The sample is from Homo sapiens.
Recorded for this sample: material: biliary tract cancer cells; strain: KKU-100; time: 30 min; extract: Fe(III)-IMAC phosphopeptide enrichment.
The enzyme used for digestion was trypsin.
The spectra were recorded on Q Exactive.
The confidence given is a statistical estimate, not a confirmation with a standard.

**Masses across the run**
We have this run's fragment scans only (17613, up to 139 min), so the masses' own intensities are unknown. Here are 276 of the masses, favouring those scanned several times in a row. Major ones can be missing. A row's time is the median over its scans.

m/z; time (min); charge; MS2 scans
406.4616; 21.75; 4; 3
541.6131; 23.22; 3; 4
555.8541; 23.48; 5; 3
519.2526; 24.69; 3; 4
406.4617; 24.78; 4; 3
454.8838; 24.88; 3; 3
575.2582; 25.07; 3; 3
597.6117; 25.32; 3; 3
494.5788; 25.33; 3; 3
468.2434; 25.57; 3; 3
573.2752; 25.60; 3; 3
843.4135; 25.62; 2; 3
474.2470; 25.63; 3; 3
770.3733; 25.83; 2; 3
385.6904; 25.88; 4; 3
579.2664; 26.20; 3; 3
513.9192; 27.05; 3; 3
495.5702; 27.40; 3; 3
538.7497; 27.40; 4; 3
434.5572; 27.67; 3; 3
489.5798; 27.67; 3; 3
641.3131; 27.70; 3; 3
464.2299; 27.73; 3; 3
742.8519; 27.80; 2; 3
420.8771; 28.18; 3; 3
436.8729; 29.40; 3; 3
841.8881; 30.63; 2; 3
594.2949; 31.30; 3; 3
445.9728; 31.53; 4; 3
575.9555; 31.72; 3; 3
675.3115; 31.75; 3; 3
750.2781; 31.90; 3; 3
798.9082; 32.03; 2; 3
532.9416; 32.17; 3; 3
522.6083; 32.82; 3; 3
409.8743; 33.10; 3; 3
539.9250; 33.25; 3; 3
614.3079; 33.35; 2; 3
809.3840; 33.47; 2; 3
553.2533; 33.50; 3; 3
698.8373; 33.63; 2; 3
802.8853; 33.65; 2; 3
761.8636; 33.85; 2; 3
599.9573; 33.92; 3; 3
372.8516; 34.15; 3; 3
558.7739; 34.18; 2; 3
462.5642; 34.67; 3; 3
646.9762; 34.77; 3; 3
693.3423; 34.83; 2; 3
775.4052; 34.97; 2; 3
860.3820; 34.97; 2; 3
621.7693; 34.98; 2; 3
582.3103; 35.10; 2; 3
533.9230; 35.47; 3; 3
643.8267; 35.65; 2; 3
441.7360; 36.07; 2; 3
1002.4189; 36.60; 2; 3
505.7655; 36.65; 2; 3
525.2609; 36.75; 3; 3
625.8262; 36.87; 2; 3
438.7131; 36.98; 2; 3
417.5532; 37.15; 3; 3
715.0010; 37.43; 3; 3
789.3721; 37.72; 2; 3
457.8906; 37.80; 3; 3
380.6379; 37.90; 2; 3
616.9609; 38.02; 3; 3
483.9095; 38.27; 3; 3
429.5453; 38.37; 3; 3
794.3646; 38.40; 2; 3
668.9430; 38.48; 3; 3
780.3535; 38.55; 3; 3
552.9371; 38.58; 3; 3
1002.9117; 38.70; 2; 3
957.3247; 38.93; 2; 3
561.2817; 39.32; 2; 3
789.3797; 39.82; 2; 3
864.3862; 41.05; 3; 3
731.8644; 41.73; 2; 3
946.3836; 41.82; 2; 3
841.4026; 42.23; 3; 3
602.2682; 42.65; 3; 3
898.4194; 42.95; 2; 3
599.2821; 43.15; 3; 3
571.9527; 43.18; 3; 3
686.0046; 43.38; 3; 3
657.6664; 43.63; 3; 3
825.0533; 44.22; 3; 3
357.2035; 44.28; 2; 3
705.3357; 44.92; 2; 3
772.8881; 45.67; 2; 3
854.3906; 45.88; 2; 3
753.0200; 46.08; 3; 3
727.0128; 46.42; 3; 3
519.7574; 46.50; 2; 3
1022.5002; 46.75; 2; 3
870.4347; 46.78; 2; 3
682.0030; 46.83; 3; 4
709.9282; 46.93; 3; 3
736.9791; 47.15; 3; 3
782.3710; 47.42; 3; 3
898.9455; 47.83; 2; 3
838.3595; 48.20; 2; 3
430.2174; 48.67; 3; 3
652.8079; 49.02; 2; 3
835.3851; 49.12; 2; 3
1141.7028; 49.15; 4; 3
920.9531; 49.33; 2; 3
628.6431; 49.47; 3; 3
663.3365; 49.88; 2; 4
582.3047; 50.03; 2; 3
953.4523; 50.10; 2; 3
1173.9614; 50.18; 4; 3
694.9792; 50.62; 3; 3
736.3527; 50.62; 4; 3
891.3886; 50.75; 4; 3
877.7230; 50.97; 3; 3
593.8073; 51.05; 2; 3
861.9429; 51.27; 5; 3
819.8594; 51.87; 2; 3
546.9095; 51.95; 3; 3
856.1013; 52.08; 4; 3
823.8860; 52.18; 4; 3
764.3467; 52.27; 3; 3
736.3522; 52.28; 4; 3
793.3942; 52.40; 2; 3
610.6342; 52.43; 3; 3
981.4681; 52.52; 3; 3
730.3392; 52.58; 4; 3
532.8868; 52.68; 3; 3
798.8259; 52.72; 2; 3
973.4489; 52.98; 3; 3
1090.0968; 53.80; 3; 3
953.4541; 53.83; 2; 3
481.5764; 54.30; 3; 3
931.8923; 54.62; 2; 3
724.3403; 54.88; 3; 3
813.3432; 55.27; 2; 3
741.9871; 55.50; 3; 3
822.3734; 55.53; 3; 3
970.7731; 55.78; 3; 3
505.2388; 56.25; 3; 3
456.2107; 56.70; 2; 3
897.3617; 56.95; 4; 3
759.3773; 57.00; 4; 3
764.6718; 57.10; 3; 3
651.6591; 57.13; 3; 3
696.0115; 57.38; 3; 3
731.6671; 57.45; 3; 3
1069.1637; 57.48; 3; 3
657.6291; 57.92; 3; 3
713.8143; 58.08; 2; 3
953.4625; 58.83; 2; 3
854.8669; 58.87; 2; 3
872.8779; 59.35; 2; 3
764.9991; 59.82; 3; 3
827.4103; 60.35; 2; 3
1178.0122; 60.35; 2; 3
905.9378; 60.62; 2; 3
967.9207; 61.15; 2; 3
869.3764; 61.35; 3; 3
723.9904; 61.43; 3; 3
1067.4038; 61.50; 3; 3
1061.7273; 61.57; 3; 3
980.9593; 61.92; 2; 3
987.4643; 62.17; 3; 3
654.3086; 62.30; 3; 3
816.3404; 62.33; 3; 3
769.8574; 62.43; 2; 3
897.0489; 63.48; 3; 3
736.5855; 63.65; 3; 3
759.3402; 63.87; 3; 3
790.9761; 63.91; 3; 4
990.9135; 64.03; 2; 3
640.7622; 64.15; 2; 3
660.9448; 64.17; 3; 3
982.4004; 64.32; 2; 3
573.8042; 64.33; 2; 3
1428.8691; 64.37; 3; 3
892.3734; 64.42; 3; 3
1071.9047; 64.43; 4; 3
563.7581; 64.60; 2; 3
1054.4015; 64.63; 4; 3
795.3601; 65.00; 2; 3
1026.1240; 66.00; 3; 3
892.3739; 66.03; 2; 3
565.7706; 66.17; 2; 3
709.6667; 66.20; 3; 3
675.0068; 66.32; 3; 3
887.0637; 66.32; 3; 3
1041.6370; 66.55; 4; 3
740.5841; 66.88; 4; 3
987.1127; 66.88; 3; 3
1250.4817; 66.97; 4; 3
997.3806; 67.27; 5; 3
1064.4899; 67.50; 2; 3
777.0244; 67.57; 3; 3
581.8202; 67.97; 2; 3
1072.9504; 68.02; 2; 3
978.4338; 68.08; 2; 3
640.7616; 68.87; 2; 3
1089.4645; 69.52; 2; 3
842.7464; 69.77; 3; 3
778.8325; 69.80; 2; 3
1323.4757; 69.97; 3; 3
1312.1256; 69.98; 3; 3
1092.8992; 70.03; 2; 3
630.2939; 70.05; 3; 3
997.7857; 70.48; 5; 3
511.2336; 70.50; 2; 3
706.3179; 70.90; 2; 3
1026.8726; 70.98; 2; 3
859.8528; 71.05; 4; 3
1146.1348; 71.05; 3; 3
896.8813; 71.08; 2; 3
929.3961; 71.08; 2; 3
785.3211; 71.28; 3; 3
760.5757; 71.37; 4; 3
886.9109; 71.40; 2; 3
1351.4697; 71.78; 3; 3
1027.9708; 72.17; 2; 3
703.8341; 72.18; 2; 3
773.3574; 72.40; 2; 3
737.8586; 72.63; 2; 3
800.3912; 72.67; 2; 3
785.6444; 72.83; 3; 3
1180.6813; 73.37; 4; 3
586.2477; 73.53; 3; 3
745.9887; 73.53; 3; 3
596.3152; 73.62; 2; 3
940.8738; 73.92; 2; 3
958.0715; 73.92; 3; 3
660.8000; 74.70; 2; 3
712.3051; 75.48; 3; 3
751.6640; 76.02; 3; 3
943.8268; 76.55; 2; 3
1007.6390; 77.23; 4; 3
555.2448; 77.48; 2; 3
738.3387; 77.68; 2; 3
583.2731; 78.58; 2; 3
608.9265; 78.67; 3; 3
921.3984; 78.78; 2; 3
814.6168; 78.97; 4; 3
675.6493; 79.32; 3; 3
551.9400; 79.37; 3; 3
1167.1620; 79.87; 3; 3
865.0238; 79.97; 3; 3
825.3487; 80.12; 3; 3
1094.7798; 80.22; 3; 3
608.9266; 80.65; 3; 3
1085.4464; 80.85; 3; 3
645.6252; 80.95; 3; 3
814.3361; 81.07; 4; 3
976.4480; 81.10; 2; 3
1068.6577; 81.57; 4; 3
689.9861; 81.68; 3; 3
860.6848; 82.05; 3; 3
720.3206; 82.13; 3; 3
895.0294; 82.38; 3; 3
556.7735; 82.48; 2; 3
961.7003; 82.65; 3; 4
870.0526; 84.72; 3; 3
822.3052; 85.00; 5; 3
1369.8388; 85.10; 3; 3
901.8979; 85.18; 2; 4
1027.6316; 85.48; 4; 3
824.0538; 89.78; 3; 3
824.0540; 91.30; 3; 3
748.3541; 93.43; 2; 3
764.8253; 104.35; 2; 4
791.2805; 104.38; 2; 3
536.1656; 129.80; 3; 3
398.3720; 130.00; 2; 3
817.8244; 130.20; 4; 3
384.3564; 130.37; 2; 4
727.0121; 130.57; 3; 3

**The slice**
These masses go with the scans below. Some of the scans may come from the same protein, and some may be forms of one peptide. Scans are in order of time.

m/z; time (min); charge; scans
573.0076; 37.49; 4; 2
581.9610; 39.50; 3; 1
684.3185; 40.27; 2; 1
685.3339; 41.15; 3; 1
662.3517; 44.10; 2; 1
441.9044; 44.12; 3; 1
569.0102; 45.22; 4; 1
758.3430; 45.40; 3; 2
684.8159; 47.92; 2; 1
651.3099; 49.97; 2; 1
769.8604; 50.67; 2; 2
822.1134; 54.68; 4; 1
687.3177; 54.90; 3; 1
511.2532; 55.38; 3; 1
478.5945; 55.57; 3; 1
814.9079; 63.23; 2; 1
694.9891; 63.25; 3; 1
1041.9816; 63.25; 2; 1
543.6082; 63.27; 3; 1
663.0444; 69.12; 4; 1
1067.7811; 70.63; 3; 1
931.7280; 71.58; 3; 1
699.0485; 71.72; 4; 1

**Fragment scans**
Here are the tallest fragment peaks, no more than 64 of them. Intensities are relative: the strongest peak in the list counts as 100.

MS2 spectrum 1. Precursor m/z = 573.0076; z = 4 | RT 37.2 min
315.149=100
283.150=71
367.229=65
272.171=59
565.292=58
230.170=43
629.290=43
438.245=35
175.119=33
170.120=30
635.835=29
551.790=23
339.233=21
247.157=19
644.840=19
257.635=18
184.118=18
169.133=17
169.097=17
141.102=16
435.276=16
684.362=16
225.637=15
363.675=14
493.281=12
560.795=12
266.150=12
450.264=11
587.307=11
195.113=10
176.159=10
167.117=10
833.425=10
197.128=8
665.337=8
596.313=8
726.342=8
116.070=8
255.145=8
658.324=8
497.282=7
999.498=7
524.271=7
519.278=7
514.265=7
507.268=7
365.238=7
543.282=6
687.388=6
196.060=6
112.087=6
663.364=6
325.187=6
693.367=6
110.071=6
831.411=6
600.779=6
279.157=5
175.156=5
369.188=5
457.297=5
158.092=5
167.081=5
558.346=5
Best hit: [+229.1629]-HM[+15.9949]DPPPAPVQDRS[+79.9663]PS[+79.9663]PR
How sure: 0.99
Not ruled out: none
From: Microtubule-associated protein 1B (MAP1B, P46821)
Explained peaks:
ion	m/z
y1 +R	175.119
y2 +P	272.171
b1 +[+229.1629]-H	367.229
b1²⁺	184.118
b2 +M[+15.9949]	514.265
b2²⁺	257.635
b3 +D	629.290
b3²⁺	315.149
b4 +P	726.342
b4²⁺	363.675
y1-NH3	158.092
y2-NH3	255.145
y4-H3PO4	438.245
y10-H3PO4²⁺	600.779
b2-CH4SO	450.264
b3-CH4SO	565.292
a1	339.233
PA-CO internal	141.102
PP-CO internal	167.117
PA internal	169.097
PV-CO internal	169.133
PP internal	195.113
PV internal	197.128
PPA internal	266.150
PVQ internal	325.187
PVQDR internal	596.313
imm H	110.071
imm R-NH3	112.087
whole tag	230.170

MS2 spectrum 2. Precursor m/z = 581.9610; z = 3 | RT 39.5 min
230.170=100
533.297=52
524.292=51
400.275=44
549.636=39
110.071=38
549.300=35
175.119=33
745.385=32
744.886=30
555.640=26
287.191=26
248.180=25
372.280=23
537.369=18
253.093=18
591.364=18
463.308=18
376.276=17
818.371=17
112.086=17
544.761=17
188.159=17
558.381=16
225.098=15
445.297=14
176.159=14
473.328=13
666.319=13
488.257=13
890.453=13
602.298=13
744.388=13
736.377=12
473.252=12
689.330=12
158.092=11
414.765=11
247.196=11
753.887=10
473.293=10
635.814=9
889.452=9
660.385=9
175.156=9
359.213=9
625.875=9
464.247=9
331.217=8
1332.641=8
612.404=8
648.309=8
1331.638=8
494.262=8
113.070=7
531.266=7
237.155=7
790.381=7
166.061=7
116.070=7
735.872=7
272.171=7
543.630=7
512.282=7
Best hit: [+229.1629]-EENSENRIS[+79.9663]K[+229.1629]
How sure: 0.99
Not ruled out: none
From: Dedicator of cytokinesis protein 5 (DOCK5, Q9H7D0)
Explained peaks:
ion	m/z
y1 +K[+229.1629]	376.276
b1 +[+229.1629]-E	359.213
b2 +E	488.257
b3 +N	602.298
b4 +S	689.330
b5 +E	818.371
b7²⁺ +NR	544.761
y2-H3PO4	445.297
y3-H3PO4	558.381
y5-H3PO4²⁺	414.765
b9-H3PO4²⁺	635.814
a1	331.217
a5	790.381
p-H3PO4³⁺	549.300
imm R-NH3	112.086
whole tag	230.170
p-H3PO4³⁺ 13C	549.636

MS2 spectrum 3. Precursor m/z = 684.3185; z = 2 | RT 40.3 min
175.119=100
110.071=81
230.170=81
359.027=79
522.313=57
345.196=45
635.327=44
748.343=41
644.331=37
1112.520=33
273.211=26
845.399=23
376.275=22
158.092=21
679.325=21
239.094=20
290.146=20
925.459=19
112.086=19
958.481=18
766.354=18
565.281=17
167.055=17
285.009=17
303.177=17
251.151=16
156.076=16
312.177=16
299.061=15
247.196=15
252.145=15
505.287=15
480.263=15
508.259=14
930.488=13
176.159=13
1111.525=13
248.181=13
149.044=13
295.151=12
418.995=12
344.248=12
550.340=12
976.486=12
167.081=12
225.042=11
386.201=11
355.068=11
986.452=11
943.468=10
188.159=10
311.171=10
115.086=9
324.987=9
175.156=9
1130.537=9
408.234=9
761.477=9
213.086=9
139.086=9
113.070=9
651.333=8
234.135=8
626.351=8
Best hit: [+229.1629]-DYGNS[+79.9663]PLHR
How sure: 0.99
Not ruled out: none
From: Polypyrimidine tract-binding protein 1 (PTBP1, P26599)
Explained peaks:
ion	m/z
y1 +R	175.119
y2 +H	312.177
y4 +PL	522.313
b1 +[+229.1629]-D	345.196
b2 +Y	508.259
b3 +G	565.281
b4 +N	679.325
y1-NH3	158.092
y2-NH3	295.151
y3-NH3	408.234
y4-NH3	505.287
y8-H3PO4	925.459
b5-H3PO4	748.343
b6-H3PO4	845.399
b7-H3PO4	958.481
a2	480.263
p-H3PO4²⁺	635.327
LH internal	251.151
imm H	110.071
imm R-NH3	112.086
whole tag	230.170

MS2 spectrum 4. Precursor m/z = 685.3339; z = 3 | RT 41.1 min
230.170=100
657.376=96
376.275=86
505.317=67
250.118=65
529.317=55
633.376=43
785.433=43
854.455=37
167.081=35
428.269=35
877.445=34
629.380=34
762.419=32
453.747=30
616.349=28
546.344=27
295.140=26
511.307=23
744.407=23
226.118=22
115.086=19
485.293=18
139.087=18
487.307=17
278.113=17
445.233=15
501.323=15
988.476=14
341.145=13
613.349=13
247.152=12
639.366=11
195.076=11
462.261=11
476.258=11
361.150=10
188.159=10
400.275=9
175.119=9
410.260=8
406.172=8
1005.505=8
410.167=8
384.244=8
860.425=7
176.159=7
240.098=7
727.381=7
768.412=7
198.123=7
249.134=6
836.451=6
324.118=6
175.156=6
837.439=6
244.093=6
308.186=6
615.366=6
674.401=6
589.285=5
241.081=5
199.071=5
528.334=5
Best hit: [+229.1629]-PTTQQS[+79.9663]PQDEQEK[+229.1629]
How sure: 0.99
Not ruled out: none
From: Vacuolar protein sorting-associated protein 35 (VPS35, Q96QK1)
Explained peaks:
ion	m/z
y1 +K[+229.1629]	376.275
y2 +E	505.317
y3 +Q	633.376
y4 +E	762.419
y5 +D	877.445
y6 +Q	1005.505
b2 +[+229.1629]-PT	428.269
b3 +T	529.317
b4 +Q	657.376
b5 +Q	785.433
y2-H2O	487.307
y3-H2O	615.366
y3-NH3	616.349
y3-H2O²⁺	308.186
y4-H2O	744.407
y5-NH3	860.425
y6-NH3	988.476
b2-H2O	410.260
b3-H2O	511.307
b4-H2O	639.366
b5-NH3	768.412
b6-H3PO4	854.455
a2	400.275
a3	501.323
a4	629.380
PQ-CO internal	198.123
PQ internal	226.118
QD internal	244.093
PQD internal	341.145
whole tag	230.170

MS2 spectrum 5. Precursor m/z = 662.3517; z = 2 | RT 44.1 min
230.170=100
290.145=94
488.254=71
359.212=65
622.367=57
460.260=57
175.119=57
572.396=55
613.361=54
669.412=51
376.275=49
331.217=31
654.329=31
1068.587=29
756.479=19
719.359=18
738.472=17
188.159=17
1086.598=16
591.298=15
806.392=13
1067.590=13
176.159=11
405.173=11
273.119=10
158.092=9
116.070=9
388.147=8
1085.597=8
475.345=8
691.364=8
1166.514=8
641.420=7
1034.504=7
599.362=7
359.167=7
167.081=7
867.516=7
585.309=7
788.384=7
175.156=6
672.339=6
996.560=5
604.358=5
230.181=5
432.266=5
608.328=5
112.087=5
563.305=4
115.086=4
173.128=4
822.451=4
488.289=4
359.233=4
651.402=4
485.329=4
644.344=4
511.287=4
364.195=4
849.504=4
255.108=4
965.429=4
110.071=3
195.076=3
Best hit: [+229.1629]-EEPS[+79.9663]PVK[+229.1629]
How sure: 0.99
Not ruled out: none
From: Microtubule-associated protein 1B (MAP1B, P46821)
Explained peaks:
ion	m/z
y1 +K[+229.1629]	376.275
y2 +V	475.345
y3 +P	572.396
b1 +[+229.1629]-E	359.212
b2 +E	488.254
b3 +P	585.309
y4-H3PO4	641.420
y5-H3PO4	738.472
y6-H3PO4	867.516
b4-H3PO4	654.329
a1	331.217
a2	460.260
p-H3PO4²⁺	613.361
whole tag	230.170

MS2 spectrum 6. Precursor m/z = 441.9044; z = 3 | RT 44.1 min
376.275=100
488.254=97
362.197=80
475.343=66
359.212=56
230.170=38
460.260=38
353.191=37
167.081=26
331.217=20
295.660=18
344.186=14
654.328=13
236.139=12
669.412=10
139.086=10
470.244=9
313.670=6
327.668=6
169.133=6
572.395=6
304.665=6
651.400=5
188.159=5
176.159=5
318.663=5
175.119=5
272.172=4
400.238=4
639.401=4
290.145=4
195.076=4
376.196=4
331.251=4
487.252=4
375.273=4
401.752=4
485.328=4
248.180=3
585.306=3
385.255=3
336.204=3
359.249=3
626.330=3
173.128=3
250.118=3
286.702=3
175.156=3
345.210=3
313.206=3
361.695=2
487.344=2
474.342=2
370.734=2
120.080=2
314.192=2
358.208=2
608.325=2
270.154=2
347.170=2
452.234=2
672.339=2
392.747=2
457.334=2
The same neutral mass as scan 5, at another charge and at about the same time. Recurring here: scan 5's b1, b2, b3, y1, y2 and y3.
Best hit: [+229.1629]-EEPS[+79.9663]PVK[+229.1629]
How sure: 0.99
Not ruled out: none
From: Microtubule-associated protein 1B (MAP1B, P46821)
Explained peaks:
ion	m/z
y1 +K[+229.1629]	376.275
y2 +V	475.343
y3 +P	572.395
y3²⁺	286.702
b1 +[+229.1629]-E	359.212
b2 +E	488.254
b3 +P	585.306
y1-NH3	359.249
y2-H2O	457.334
b2-H2O	470.244
b4-H3PO4	654.328
a1	331.217
a2	460.260
whole tag	230.170

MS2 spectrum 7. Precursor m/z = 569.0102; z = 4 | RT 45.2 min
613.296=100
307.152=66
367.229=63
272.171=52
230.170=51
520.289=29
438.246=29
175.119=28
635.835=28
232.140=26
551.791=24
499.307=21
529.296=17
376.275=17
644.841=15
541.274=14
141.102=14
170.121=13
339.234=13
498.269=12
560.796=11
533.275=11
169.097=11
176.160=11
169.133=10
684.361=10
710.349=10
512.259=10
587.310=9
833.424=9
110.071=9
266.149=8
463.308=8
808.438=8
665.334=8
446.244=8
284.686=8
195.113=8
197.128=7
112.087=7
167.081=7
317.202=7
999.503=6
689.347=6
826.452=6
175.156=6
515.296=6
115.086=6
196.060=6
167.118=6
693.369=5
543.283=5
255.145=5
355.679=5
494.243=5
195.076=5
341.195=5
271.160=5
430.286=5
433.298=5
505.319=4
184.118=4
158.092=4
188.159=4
Relative to scan 1, the neutral mass is about 15.99 Da lighter. Shared peaks include that scan's b1, b1²⁺, y1 and y2. Moved by the same mass, divided by the ion's charge: that scan's b2 to 498.269, b3 to 613.296, b3²⁺ to 307.152, b4 to 710.349, b4²⁺ to 355.679.
Best hit: [+229.1629]-HMDPPPAPVQDRS[+79.9663]PS[+79.9663]PR
How sure: 0.99
Not ruled out: none
From: Microtubule-associated protein 1B (MAP1B, P46821)
Explained peaks:
ion	m/z
y1 +R	175.119
y2 +P	272.171
b1 +[+229.1629]-H	367.229
b1²⁺	184.118
b2 +M	498.269
b3 +D	613.296
b3²⁺	307.152
b4 +P	710.349
b4²⁺	355.679
y1-NH3	158.092
y2-NH3	255.145
y3-H3PO4	341.195
y4-H3PO4	438.246
a1	339.234
PA-CO internal	141.102
PP-CO internal	167.118
PA internal	169.097
PV-CO internal	169.133
PP internal	195.113
PV internal	197.128
PPA internal	266.149
imm H	110.071
imm R-NH3	112.087
whole tag	230.170

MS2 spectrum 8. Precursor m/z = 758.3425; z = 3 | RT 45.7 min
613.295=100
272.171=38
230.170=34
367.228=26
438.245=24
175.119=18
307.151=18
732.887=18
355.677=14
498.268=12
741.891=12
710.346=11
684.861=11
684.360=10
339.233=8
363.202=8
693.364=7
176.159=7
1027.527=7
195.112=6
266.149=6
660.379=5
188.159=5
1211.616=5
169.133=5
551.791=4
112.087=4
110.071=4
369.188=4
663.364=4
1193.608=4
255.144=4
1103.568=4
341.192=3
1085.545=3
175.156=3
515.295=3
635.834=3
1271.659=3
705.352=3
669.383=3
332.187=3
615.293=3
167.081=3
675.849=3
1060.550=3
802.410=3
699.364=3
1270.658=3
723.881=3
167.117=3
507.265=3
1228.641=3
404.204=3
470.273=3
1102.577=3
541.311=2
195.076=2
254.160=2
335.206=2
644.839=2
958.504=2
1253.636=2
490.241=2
Same neutral mass as scan 7, at another charge and at about the same time. Recurring here: scan 7's b1, b2, b3, b3²⁺, b4, b4²⁺, y1 and y2.
Best hit: [+229.1629]-HMDPPPAPVQDRS[+79.9663]PS[+79.9663]PR
How sure: 0.99
Not ruled out: none
From: Microtubule-associated protein 1B (MAP1B, P46821)
Explained peaks:
ion	m/z
y1 +R	175.119
y2 +P	272.171
b1 +[+229.1629]-H	367.228
b2 +M	498.268
b3 +D	613.295
b3²⁺	307.151
b4 +P	710.346
b4²⁺	355.677
b5²⁺ +P	404.204
y2-H2O	254.160
y2-NH3	255.144
y3-H3PO4	341.192
y4-H3PO4	438.245
a1	339.233
a2	470.273
PP-CO internal	167.117
PP internal	195.112
PPA internal	266.149
PPPA internal	363.202
imm H	110.071
imm R-NH3	112.087
whole tag	230.170

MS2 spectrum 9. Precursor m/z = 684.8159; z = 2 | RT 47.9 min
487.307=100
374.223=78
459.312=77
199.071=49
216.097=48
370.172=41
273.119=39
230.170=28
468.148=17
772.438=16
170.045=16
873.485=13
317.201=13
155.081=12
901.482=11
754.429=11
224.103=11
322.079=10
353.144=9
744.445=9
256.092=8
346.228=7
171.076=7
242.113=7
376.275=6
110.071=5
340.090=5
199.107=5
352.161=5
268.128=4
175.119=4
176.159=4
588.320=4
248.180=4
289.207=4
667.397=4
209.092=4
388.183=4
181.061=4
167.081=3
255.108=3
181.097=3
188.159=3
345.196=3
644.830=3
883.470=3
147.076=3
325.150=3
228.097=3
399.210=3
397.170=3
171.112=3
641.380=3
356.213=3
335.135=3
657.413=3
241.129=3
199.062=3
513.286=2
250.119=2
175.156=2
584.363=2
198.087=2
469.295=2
Best hit: [+229.1629]-SGIPTSEPGS[+79.9663]Q
How sure: 0.99
Not ruled out: none
From: Dedicator of cytokinesis protein 5 (DOCK5, Q9H7D0)
Explained peaks:
ion	m/z
y1 +Q	147.076
y4 +PGS[+79.9663]	468.148
b1 +[+229.1629]-S	317.201
b2 +G	374.223
b3 +I	487.307
b4 +P	584.363
b6 +TS	772.438
b7 +E	901.482
y2-H3PO4	216.097
y3-H3PO4	273.119
y4-H3PO4	370.172
b2-H2O	356.213
b3-H2O	469.295
b5-H2O	667.397
b6-H2O	754.429
b7-H2O	883.470
a1	289.207
a2	346.228
a3	459.312
a6	744.445
a7	873.485
PG internal	155.081
GI internal	171.112
PT-H2O internal	181.097
PT internal	199.107
PGS[+79.9663] internal	322.079
whole tag	230.170

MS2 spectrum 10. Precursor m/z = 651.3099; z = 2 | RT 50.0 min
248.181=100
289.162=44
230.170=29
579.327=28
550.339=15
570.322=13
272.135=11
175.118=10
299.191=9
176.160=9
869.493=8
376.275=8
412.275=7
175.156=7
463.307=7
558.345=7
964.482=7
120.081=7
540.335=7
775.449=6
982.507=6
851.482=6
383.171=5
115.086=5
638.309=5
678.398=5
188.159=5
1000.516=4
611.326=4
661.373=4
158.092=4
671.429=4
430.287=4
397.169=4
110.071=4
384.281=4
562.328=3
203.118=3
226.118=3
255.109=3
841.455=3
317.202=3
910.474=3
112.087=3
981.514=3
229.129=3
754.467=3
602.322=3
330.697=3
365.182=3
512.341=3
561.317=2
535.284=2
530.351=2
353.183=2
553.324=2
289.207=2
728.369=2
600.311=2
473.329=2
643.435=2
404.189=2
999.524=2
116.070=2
Best hit: [+229.1629]-S[+79.9663]LQLM[+15.9949]DNR
How sure: 0.99
Not ruled out: none
From: Dedicator of cytokinesis protein 5 (DOCK5, Q9H7D0)
Explained peaks:
ion	m/z
y1 +R	175.118
y2 +N	289.162
y3 +D	404.189
b1 +[+229.1629]-S[+79.9663]	397.169
b3 +LQ	638.309
y1-NH3	158.092
y2-NH3	272.135
y5-CH4SO	600.311
y6-CH4SO	728.369
y7-CH4SO	841.455
b2-H3PO4	412.275
b3-H3PO4	540.335
p-H3PO4²⁺	602.322
imm R-NH3	112.087
whole tag	230.170

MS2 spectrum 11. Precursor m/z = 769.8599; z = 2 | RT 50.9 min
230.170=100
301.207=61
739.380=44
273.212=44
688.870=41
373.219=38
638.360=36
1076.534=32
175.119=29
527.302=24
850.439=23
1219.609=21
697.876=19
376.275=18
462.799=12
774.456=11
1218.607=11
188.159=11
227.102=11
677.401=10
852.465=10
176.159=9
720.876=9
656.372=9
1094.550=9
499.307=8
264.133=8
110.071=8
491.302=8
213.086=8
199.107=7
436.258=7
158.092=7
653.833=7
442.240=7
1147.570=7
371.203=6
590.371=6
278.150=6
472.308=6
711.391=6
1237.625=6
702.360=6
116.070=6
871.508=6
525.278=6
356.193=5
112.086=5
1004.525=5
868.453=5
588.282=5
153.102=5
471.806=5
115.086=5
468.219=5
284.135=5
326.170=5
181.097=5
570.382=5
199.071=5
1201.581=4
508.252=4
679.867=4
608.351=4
Best hit: [+229.1629]-APEPDLM[+15.9949]S[+79.9663]PTR
How sure: 0.99
Not ruled out: none
From: Dedicator of cytokinesis protein 5 (DOCK5, Q9H7D0)
Explained peaks:
ion	m/z
y1 +R	175.119
y3 +PT	373.219
b1 +[+229.1629]-A	301.207
b3 +PE	527.302
b5 +PD	739.380
b6 +L	852.465
y1-NH3	158.092
y3-NH3	356.193
y4-H3PO4	442.240
y6-H3PO4	702.360
a1	273.212
a3	499.307
a5	711.391
p-H3PO4²⁺	720.876
PDL internal	326.170
imm R-NH3	112.086
whole tag	230.170

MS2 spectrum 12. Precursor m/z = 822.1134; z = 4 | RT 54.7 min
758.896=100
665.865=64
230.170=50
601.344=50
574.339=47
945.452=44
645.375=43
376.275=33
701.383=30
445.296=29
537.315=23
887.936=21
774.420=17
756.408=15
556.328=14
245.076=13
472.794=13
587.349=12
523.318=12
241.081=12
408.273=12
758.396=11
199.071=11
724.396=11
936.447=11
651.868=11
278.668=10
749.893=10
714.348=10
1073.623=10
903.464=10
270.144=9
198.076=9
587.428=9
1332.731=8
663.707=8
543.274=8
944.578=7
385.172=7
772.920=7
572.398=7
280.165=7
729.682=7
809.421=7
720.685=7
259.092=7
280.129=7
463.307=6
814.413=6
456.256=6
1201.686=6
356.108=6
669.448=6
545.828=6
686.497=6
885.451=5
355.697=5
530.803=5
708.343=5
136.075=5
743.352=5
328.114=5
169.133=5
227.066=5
Best hit: [+229.1629]-K[+229.1629]VEEEQEADEEDVS[+79.9663]EEEAES[+79.9663]K[+229.1629]
How sure: 0.99
Not ruled out: none
From: Thioredoxin-related transmembrane protein 1 (TMX1, Q9H3N1)
Explained peaks:
ion	m/z
y1 +K[+229.1629]	376.275
y2 +S[+79.9663]	543.274
y4 +AE	743.352
b1 +[+229.1629]-K[+229.1629]	587.428
b2 +V	686.497
b3²⁺ +E	408.273
b4 +E	944.578
b4²⁺	472.794
b5 +E	1073.623
b5²⁺	537.315
b6 +Q	1201.686
b6²⁺	601.344
b7²⁺ +E	665.865
b8²⁺ +A	701.383
b9²⁺ +D	758.896
b11²⁺ +EE	887.936
b12²⁺ +D	945.452
y2-H3PO4	445.296
y3-H3PO4	574.339
y4-H3PO4	645.375
y5-H3PO4	774.420
y6-H3PO4	903.464
b9-H2O²⁺	749.893
b10-H2O²⁺	814.413
b12-H2O²⁺	936.447
DE-H2O internal	227.066
EE-H2O internal	241.081
DE internal	245.076
EE internal	259.092
whole tag	230.170

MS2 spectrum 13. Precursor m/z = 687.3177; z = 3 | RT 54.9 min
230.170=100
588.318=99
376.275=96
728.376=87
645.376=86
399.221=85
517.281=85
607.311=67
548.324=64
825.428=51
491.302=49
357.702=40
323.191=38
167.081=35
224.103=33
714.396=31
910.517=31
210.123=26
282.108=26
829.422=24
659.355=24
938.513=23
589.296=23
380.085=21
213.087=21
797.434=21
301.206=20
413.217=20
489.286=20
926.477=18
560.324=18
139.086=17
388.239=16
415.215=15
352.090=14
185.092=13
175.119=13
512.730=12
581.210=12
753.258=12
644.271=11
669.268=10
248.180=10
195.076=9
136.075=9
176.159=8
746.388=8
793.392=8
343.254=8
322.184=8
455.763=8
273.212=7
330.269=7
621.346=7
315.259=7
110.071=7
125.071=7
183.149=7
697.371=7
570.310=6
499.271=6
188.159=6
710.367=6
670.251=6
Best hit: [+229.1629]-ASEAAS[+79.9663]PLPDS[+79.9663]PGDK[+229.1629]
How sure: 0.99
Not ruled out: none
From: Tensin-3 (TNS3, Q68CZ2)
Explained peaks:
ion	m/z
y1 +K[+229.1629]	376.275
y2 +D	491.302
y3 +G	548.324
y4 +P	645.376
y4²⁺	323.191
y7²⁺ +PDS[+79.9663]	512.730
b1 +[+229.1629]-A	301.206
b2 +S	388.239
b3 +E	517.281
b4 +A	588.318
b5 +A	659.355
y5-H3PO4	714.396
y5-H3PO4²⁺	357.702
y6-H3PO4	829.422
y6-H3PO4²⁺	415.215
y7-H3PO4	926.477
b3-H2O	499.271
b4-H2O	570.310
b6-H3PO4	728.376
b7-H3PO4	825.428
b8-H3PO4	938.513
a1	273.212
a3	489.286
a4	560.324
PD-CO internal	185.092
PD internal	213.087
PDS[+79.9663] internal	380.085
whole tag	230.170

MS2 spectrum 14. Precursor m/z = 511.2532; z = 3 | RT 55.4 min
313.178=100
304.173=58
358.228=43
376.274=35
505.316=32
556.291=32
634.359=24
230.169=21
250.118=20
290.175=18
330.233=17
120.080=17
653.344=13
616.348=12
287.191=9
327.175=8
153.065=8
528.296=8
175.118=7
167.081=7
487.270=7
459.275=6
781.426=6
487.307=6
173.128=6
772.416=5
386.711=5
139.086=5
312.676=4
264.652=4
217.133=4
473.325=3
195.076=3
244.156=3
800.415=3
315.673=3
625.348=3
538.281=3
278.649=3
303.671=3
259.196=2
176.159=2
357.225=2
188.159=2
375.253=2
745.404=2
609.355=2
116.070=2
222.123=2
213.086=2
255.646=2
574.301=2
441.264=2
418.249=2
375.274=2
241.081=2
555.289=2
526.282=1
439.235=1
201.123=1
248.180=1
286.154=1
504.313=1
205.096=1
Best hit: [+229.1629]-GAES[+79.9663]PFEEK[+229.1629]
How sure: 0.99
Not ruled out: none
From: Microtubule-associated protein 1B (MAP1B, P46821)
Explained peaks:
ion	m/z
y1 +K[+229.1629]	376.274
y2 +E	505.316
y3 +E	634.359
y4 +F	781.426
b1 +[+229.1629]-G	287.191
b2 +A	358.228
b3 +E	487.270
y2-H2O	487.307
y2-H2O²⁺	244.156
y3-H2O	616.348
b4-H3PO4	556.291
b5-H3PO4	653.344
b6-H3PO4	800.415
a1	259.196
a2	330.233
a3	459.275
imm F	120.080
whole tag	230.169

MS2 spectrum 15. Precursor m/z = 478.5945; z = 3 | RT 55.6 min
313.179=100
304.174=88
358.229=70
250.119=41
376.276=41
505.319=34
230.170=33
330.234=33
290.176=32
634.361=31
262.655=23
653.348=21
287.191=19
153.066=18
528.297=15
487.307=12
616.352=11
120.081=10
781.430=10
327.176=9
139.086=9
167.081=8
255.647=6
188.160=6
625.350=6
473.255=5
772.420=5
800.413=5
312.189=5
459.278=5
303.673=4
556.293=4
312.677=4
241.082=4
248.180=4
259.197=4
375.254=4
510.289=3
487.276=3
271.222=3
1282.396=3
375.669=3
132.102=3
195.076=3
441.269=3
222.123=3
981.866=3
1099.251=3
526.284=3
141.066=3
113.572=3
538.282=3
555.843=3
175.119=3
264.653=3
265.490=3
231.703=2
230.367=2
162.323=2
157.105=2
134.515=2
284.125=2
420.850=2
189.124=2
Against scan 14, this peptide measures about 97.98 Da lighter. The peaks in common include scan 14's b1, b2, b3, y1, y2, y3 and y4.
Best hit: [+229.1629]-GAES[-18.0106]PFEEK[+229.1629]
How sure: 0.90
Not ruled out: none
From: Microtubule-associated protein 1B (MAP1B, P46821)
Explained peaks:
ion	m/z
y1 +K[+229.1629]	376.276
y2 +E	505.319
y3 +E	634.361
y4 +F	781.430
b1 +[+229.1629]-G	287.191
b2 +A	358.229
b3 +E	487.276
b4 +S[-18.0106]	556.293
b5 +P	653.348
b6 +F	800.413
y2-H2O	487.307
y3-H2O	616.352
b4-H2O	538.282
a1	259.197
a2	330.234
a3	459.278
a4	528.297
a5	625.350
a6	772.420
imm F	120.081
whole tag	230.170

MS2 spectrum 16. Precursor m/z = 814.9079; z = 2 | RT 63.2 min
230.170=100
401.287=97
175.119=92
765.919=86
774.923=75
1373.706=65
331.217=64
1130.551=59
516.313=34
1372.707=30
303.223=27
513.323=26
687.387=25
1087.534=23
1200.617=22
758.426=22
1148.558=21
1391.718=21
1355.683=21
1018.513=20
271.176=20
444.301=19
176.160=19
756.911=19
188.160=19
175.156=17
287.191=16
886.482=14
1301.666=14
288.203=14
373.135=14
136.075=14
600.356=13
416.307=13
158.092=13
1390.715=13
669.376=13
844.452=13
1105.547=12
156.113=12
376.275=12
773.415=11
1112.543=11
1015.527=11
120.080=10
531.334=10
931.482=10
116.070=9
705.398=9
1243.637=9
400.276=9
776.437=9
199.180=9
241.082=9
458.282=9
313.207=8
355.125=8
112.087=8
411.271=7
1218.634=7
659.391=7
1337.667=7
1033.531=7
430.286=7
Best hit: [+229.1629]-TLS[+79.9663]SSAQEDIIR
How sure: 0.60
Not ruled out: [+229.1629]-TLSS[+79.9663]SAQEDIIR - 0.35
From: SH2 domain-containing protein 4A (SH2D4A, Q9H788)
Explained peaks for the leading candidate:
ion	m/z
y1 +R	175.119
y2 +I	288.203
y3 +I	401.287
y4 +D	516.313
y6 +QE	773.415
y7 +A	844.452
y8 +S	931.482
y9 +S	1018.513
b1 +[+229.1629]-T	331.217
b2 +L	444.301
y1-NH3	158.092
y2-NH3	271.176
y10-H3PO4	1087.534
y11-H3PO4	1200.617
b3-H3PO4	513.323
b4-H3PO4	600.356
b5-H3PO4	687.387
b6-H3PO4	758.426
b7-H3PO4	886.482
b8-H3PO4	1015.527
b9-H3PO4	1130.551
b10-H3PO4	1243.637
a1	303.223
a2	416.307
p-H3PO4²⁺	765.919
QED-H2O internal	355.125
QED internal	373.135
imm R-NH3	112.087
whole tag	230.170

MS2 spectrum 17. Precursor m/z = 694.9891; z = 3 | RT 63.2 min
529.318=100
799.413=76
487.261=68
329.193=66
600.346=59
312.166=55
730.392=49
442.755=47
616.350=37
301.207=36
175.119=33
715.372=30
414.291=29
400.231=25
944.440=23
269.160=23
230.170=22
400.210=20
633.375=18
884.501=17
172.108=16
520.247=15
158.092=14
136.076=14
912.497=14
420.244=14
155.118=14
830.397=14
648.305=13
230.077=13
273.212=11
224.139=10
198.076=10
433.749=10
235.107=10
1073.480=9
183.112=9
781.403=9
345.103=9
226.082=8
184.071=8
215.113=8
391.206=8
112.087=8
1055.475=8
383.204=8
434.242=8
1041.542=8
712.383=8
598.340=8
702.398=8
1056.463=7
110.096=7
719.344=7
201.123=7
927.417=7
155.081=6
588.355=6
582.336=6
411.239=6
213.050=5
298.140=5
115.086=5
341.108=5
Best hit: [+229.1629]-ALDSNS[+79.9663]LENDDLSAPGR
How sure: 0.99
Not ruled out: none
From: Leucine-rich repeat flightless-interacting protein 1 (LRRFIP1, Q32MZ4)
Explained peaks:
ion	m/z
y1 +R	175.119
y3 +PG	329.193
y4 +A	400.231
y5 +S	487.261
y6 +L	600.346
y7 +D	715.372
y8 +D	830.397
y9 +N	944.440
y10 +E	1073.480
b1 +[+229.1629]-A	301.207
b2 +L	414.291
b3 +D	529.318
b4 +S	616.350
b5 +N	730.392
y1-NH3	158.092
y2-NH3	215.113
y3-NH3	312.166
y4-NH3	383.204
y6-H2O	582.336
y9-NH3	927.417
y10-H2O	1055.475
y10-NH3	1056.463
b4-H2O	598.340
b5-H2O	712.383
b6-H3PO4	799.413
b7-H3PO4	912.497
b8-H3PO4	1041.542
a1	273.212
a4	588.355
a5	702.398
PG internal	155.081
LS-H2O internal	183.112
LS internal	201.123
ND internal	230.077
NDD internal	345.103
imm R-NH3	112.087
whole tag	230.170

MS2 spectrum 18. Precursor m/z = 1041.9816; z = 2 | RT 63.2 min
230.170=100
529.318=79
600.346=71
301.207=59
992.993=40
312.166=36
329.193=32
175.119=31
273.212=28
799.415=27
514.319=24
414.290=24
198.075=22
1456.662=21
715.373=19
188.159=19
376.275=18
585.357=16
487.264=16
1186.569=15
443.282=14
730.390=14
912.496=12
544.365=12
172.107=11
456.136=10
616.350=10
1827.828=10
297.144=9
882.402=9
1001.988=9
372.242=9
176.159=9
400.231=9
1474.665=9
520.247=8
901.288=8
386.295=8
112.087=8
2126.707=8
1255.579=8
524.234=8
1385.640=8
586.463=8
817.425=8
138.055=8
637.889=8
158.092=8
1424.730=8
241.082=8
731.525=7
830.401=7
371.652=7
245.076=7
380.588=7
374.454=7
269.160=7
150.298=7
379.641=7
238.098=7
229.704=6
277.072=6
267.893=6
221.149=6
Same neutral mass as scan 17, at another charge and at about the same time. Recurring here: that scan's b5, y1, y3, y4, y5, y6, y7 and y8.
Best hit: [+229.1629]-ALDSNS[+79.9663]LENDDLSAPGR
How sure: 0.99
Not ruled out: none
From: Leucine-rich repeat flightless-interacting protein 1 (LRRFIP1, Q32MZ4)
Explained peaks:
ion	m/z
y1 +R	175.119
y3 +PG	329.193
y4 +A	400.231
y5 +S	487.264
y6 +L	600.346
y7 +D	715.373
y8 +D	830.401
y11 +LEN	1186.569
b1 +[+229.1629]-A	301.207
b2 +L	414.290
b3 +D	529.318
b4 +S	616.350
b5 +N	730.390
y1-NH3	158.092
y3-NH3	312.166
y14-H3PO4	1456.662
b6-H3PO4	799.415
b7-H3PO4	912.496
b11-H3PO4	1385.640
a1	273.212
a2	386.295
p-H3PO4²⁺	992.993
imm R-NH3	112.087
whole tag	230.170

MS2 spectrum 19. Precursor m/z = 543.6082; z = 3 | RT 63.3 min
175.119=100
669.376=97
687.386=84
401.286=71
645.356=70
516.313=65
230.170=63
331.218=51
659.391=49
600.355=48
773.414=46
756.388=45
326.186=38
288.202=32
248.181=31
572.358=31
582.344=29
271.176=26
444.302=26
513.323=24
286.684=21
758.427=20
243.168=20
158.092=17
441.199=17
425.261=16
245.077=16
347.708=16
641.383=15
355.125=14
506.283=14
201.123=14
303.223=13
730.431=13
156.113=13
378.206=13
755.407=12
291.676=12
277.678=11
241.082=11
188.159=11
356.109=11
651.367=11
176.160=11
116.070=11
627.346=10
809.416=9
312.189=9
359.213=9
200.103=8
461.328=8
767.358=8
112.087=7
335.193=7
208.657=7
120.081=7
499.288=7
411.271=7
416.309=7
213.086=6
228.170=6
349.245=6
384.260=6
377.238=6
Best hit: [+229.1629]-TLS[+79.9663]SSAQEDIIR
How sure: 0.80
Not ruled out: [+229.1629]-TLSS[+79.9663]SAQEDIIR - 0.15
From: SH2 domain-containing protein 4A (SH2D4A, Q9H788)
Explained peaks for the leading candidate:
ion	m/z
y1 +R	175.119
y2 +I	288.202
y3 +I	401.286
y4 +D	516.313
y5 +E	645.356
y6 +Q	773.414
b1 +[+229.1629]-T	331.218
b2 +L	444.302
y1-NH3	158.092
y2-NH3	271.176
y3-NH3	384.260
y4-NH3	499.288
y5-H2O	627.346
y6-H2O	755.407
y6-NH3	756.388
y6-H2O²⁺	378.206
b3-H3PO4	513.323
b4-H3PO4	600.355
b5-H3PO4	687.386
b5-H2O	767.358
b6-H3PO4	758.427
a1	303.223
a2	416.309
AQ internal	200.103
ED internal	245.077
imm R-NH3	112.087
whole tag	230.170

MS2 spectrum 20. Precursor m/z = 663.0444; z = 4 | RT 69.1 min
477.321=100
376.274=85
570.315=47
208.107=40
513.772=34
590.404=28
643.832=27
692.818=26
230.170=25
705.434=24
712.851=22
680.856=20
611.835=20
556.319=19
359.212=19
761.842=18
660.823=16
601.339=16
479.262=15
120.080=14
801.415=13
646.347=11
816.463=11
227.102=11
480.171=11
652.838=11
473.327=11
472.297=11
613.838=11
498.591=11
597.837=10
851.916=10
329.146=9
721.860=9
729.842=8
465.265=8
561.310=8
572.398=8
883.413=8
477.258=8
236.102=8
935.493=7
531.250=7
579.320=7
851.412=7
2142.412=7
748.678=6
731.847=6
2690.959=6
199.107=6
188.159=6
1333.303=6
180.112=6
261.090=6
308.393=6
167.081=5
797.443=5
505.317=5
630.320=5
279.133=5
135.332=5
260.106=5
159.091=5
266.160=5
Best hit: [+229.1629]-ELEAERS[+79.9663]LM[+15.9949]S[+79.9663]S[+79.9663]PEDLTK[+229.1629]
How sure: 0.99
Not ruled out: none
From: Microtubule-associated protein 1B (MAP1B, P46821)
Explained peaks:
ion	m/z
y1 +K[+229.1629]	376.274
y2 +T	477.321
y3 +L	590.404
y4 +D	705.434
b1 +[+229.1629]-E	359.212
b2 +L	472.297
b3 +E	601.339
b5 +AE	801.415
b6²⁺ +R	479.262
b9²⁺ +S[+79.9663]LM[+15.9949]	692.818
y3-H2O	572.398
y5-H2O	816.463
b7-H3PO4²⁺	513.772
b8-H3PO4²⁺	570.315
b9-H3PO4²⁺	643.832
PE-CO internal	199.107
PE internal	227.102
whole tag	230.170

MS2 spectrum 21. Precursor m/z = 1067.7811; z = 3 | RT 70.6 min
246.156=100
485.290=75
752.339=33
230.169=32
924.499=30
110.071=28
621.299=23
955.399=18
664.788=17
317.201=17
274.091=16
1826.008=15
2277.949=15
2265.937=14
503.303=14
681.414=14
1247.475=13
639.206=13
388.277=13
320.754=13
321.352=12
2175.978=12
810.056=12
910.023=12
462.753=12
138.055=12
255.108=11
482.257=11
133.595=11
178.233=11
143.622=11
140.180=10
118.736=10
Best hit: [+229.1629]-SVS[+79.9663]PVQDLDDDTPPS[+79.9663]PAHSDMPYDAR
How sure: 0.45
Not ruled out: [+229.1629]-SVS[+79.9663]PVQDLDDDTPPSPAHS[+79.9663]DMPYDAR - 0.30; [+229.1629]-SVS[+79.9663]PVQDLDDDT[+79.9663]PPSPAHSDMPYDAR - 0.10
From: Forkhead box protein N3 (FOXN3, O00409)
Explained peaks for the leading candidate:
ion	m/z
y2 +AR	246.156
y5 +PYD	621.299
y6 +M	752.339
b1 +[+229.1629]-S	317.201
y12-H3PO4²⁺	664.788
b3-H3PO4	485.290
b5-H3PO4	681.414
b7-H3PO4	924.499
a2	388.277
imm H	110.071
whole tag	230.169

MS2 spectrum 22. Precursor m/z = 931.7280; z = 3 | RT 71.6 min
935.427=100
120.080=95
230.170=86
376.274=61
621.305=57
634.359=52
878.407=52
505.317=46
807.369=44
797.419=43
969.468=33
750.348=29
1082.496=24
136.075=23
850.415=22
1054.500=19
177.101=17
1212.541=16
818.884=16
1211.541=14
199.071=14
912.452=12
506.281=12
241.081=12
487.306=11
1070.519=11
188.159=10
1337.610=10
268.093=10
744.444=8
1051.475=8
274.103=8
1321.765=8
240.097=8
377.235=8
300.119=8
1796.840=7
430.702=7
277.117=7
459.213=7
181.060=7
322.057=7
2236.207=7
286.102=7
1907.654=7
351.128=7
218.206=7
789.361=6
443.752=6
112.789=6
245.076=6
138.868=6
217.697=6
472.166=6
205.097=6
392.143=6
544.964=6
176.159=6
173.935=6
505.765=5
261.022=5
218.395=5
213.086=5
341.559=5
Best hit: [+229.1629]-FEDEGAGFEES[+79.9663]SETGDYEEK[+229.1629]
How sure: 0.55
Not ruled out: [+229.1629]-FEDEGAGFEESS[+79.9663]ETGDYEEK[+229.1629] - 0.40
From: Microtubule-associated protein 1B (MAP1B, P46821)
Explained peaks for the leading candidate:
ion	m/z
y1 +K[+229.1629]	376.274
y2 +E	505.317
y3 +E	634.359
y4 +Y	797.419
y5 +D	912.452
y6 +G	969.468
y7 +T	1070.519
b1 +[+229.1629]-F	377.235
b2 +E	506.281
b3 +D	621.305
b4 +E	750.348
b5 +G	807.369
b6 +A	878.407
b7 +G	935.427
b8 +F	1082.496
b9 +E	1211.541
y2-H2O	487.306
b5-H2O	789.361
a6	850.415
a8	1054.500
GF-CO internal	177.101
GF internal	205.097
ED internal	245.076
TGD internal	274.103
FE internal	277.117
imm F	120.080
imm Y	136.075
whole tag	230.170
b9 13C	1212.541

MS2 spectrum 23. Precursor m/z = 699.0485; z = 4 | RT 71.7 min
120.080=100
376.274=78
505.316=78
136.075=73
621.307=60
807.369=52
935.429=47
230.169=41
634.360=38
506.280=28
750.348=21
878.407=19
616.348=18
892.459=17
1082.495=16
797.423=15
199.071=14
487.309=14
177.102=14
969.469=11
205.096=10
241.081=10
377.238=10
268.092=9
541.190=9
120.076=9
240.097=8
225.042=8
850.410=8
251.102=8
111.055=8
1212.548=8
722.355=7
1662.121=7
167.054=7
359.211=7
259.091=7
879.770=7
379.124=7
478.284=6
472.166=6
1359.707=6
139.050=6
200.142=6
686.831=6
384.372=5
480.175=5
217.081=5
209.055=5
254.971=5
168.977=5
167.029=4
Best hit: [+229.1629]-FEDEGAGFEES[+79.9663]SETGDYEEK[+229.1629]
How sure: 0.40
Not ruled out: [+229.1629]-FEDEGAGFEESS[+79.9663]ETGDYEEK[+229.1629] - 0.35; [+229.1629]-FEDEGAGFEESSET[+79.9663]GDYEEK[+229.1629] - 0.20
From: Microtubule-associated protein 1B (MAP1B, P46821)
Explained peaks for the leading candidate:
ion	m/z
y1 +K[+229.1629]	376.274
y2 +E	505.316
y3 +E	634.360
y4 +Y	797.423
y6 +GD	969.469
b1 +[+229.1629]-F	377.238
b2 +E	506.280
b3 +D	621.307
b4 +E	750.348
b5 +G	807.369
b6 +A	878.407
b7 +G	935.429
b8 +F	1082.495
y2-H2O	487.309
y3-H2O	616.348
a2	478.284
a4	722.355
a6	850.410
GF-CO internal	177.102
SE-H2O internal	199.071
GF internal	205.096
SE internal	217.081
EE-H2O internal	241.081
EE internal	259.091
imm F	120.080
imm Y	136.075
whole tag	230.169

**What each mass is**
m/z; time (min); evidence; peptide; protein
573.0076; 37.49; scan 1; [+229.1629]-HM[+15.9949]DPPPAPVQDRS[+79.9663]PS[+79.9663]PR; MAP1B
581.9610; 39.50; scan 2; [+229.1629]-EENSENRIS[+79.9663]K[+229.1629]; DOCK5
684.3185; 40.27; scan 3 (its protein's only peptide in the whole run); [+229.1629]-DYGNS[+79.9663]PLHR; PTBP1 (rests on one peptide)
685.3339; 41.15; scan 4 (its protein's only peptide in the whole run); [+229.1629]-PTTQQS[+79.9663]PQDEQEK[+229.1629]; VPS35 (rests on one peptide)
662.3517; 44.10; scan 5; [+229.1629]-EEPS[+79.9663]PVK[+229.1629]; MAP1B
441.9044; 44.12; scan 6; [+229.1629]-EEPS[+79.9663]PVK[+229.1629]; MAP1B
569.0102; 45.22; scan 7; [+229.1629]-HMDPPPAPVQDRS[+79.9663]PS[+79.9663]PR; MAP1B
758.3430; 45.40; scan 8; [+229.1629]-HMDPPPAPVQDRS[+79.9663]PS[+79.9663]PR; MAP1B
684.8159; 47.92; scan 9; [+229.1629]-SGIPTSEPGS[+79.9663]Q; DOCK5
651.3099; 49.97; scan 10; [+229.1629]-S[+79.9663]LQLM[+15.9949]DNR; DOCK5
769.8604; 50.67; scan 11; [+229.1629]-APEPDLM[+15.9949]S[+79.9663]PTR; DOCK5
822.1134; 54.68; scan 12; [+229.1629]-K[+229.1629]VEEEQEADEEDVS[+79.9663]EEEAES[+79.9663]K[+229.1629]; TMX1
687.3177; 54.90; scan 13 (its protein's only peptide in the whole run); [+229.1629]-ASEAAS[+79.9663]PLPDS[+79.9663]PGDK[+229.1629]; TNS3 (rests on one peptide)
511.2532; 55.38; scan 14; [+229.1629]-GAES[+79.9663]PFEEK[+229.1629]; MAP1B
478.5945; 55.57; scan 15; [+229.1629]-GAES[-18.0106]PFEEK[+229.1629]; MAP1B
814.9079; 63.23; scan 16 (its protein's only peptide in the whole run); [+229.1629]-TLS[+79.9663]SSAQEDIIR (site uncertain); SH2D4A (rests on one peptide)
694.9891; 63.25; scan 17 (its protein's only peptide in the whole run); [+229.1629]-ALDSNS[+79.9663]LENDDLSAPGR; LRRFIP1 (rests on one peptide)
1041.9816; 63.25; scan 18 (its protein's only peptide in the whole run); [+229.1629]-ALDSNS[+79.9663]LENDDLSAPGR; LRRFIP1 (rests on one peptide)
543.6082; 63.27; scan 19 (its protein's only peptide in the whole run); [+229.1629]-TLS[+79.9663]SSAQEDIIR (site uncertain); SH2D4A (rests on one peptide)
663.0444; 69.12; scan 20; [+229.1629]-ELEAERS[+79.9663]LM[+15.9949]S[+79.9663]S[+79.9663]PEDLTK[+229.1629]; MAP1B
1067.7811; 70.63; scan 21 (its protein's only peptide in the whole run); [+229.1629]-SVS[+79.9663]PVQDLDDDTPPS[+79.9663]PAHSDMPYDAR (site uncertain); FOXN3 (rests on one peptide)
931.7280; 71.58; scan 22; [+229.1629]-FEDEGAGFEES[+79.9663]SETGDYEEK[+229.1629] (site uncertain); MAP1B
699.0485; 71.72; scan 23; [+229.1629]-FEDEGAGFEES[+79.9663]SETGDYEEK[+229.1629] (site uncertain); MAP1B

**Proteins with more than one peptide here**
- Scans 1, 5, 6, 7, 8, 14, 15, 20, 22 and 23: 5 peptides of Microtubule-associated protein 1B (MAP1B, P46821). These scans cover residues 611-617, 822-838, 926-945, 1424-1432 and 2197-2213 of its 2468 residues.
- Scans 2, 9, 10 and 11: 4 peptides of Dedicator of cytokinesis protein 5 (DOCK5, Q9H7D0). These scans cover residues 1722-1731, 1749-1759, 1766-1773 and 1860-1870 of its 1870 residues.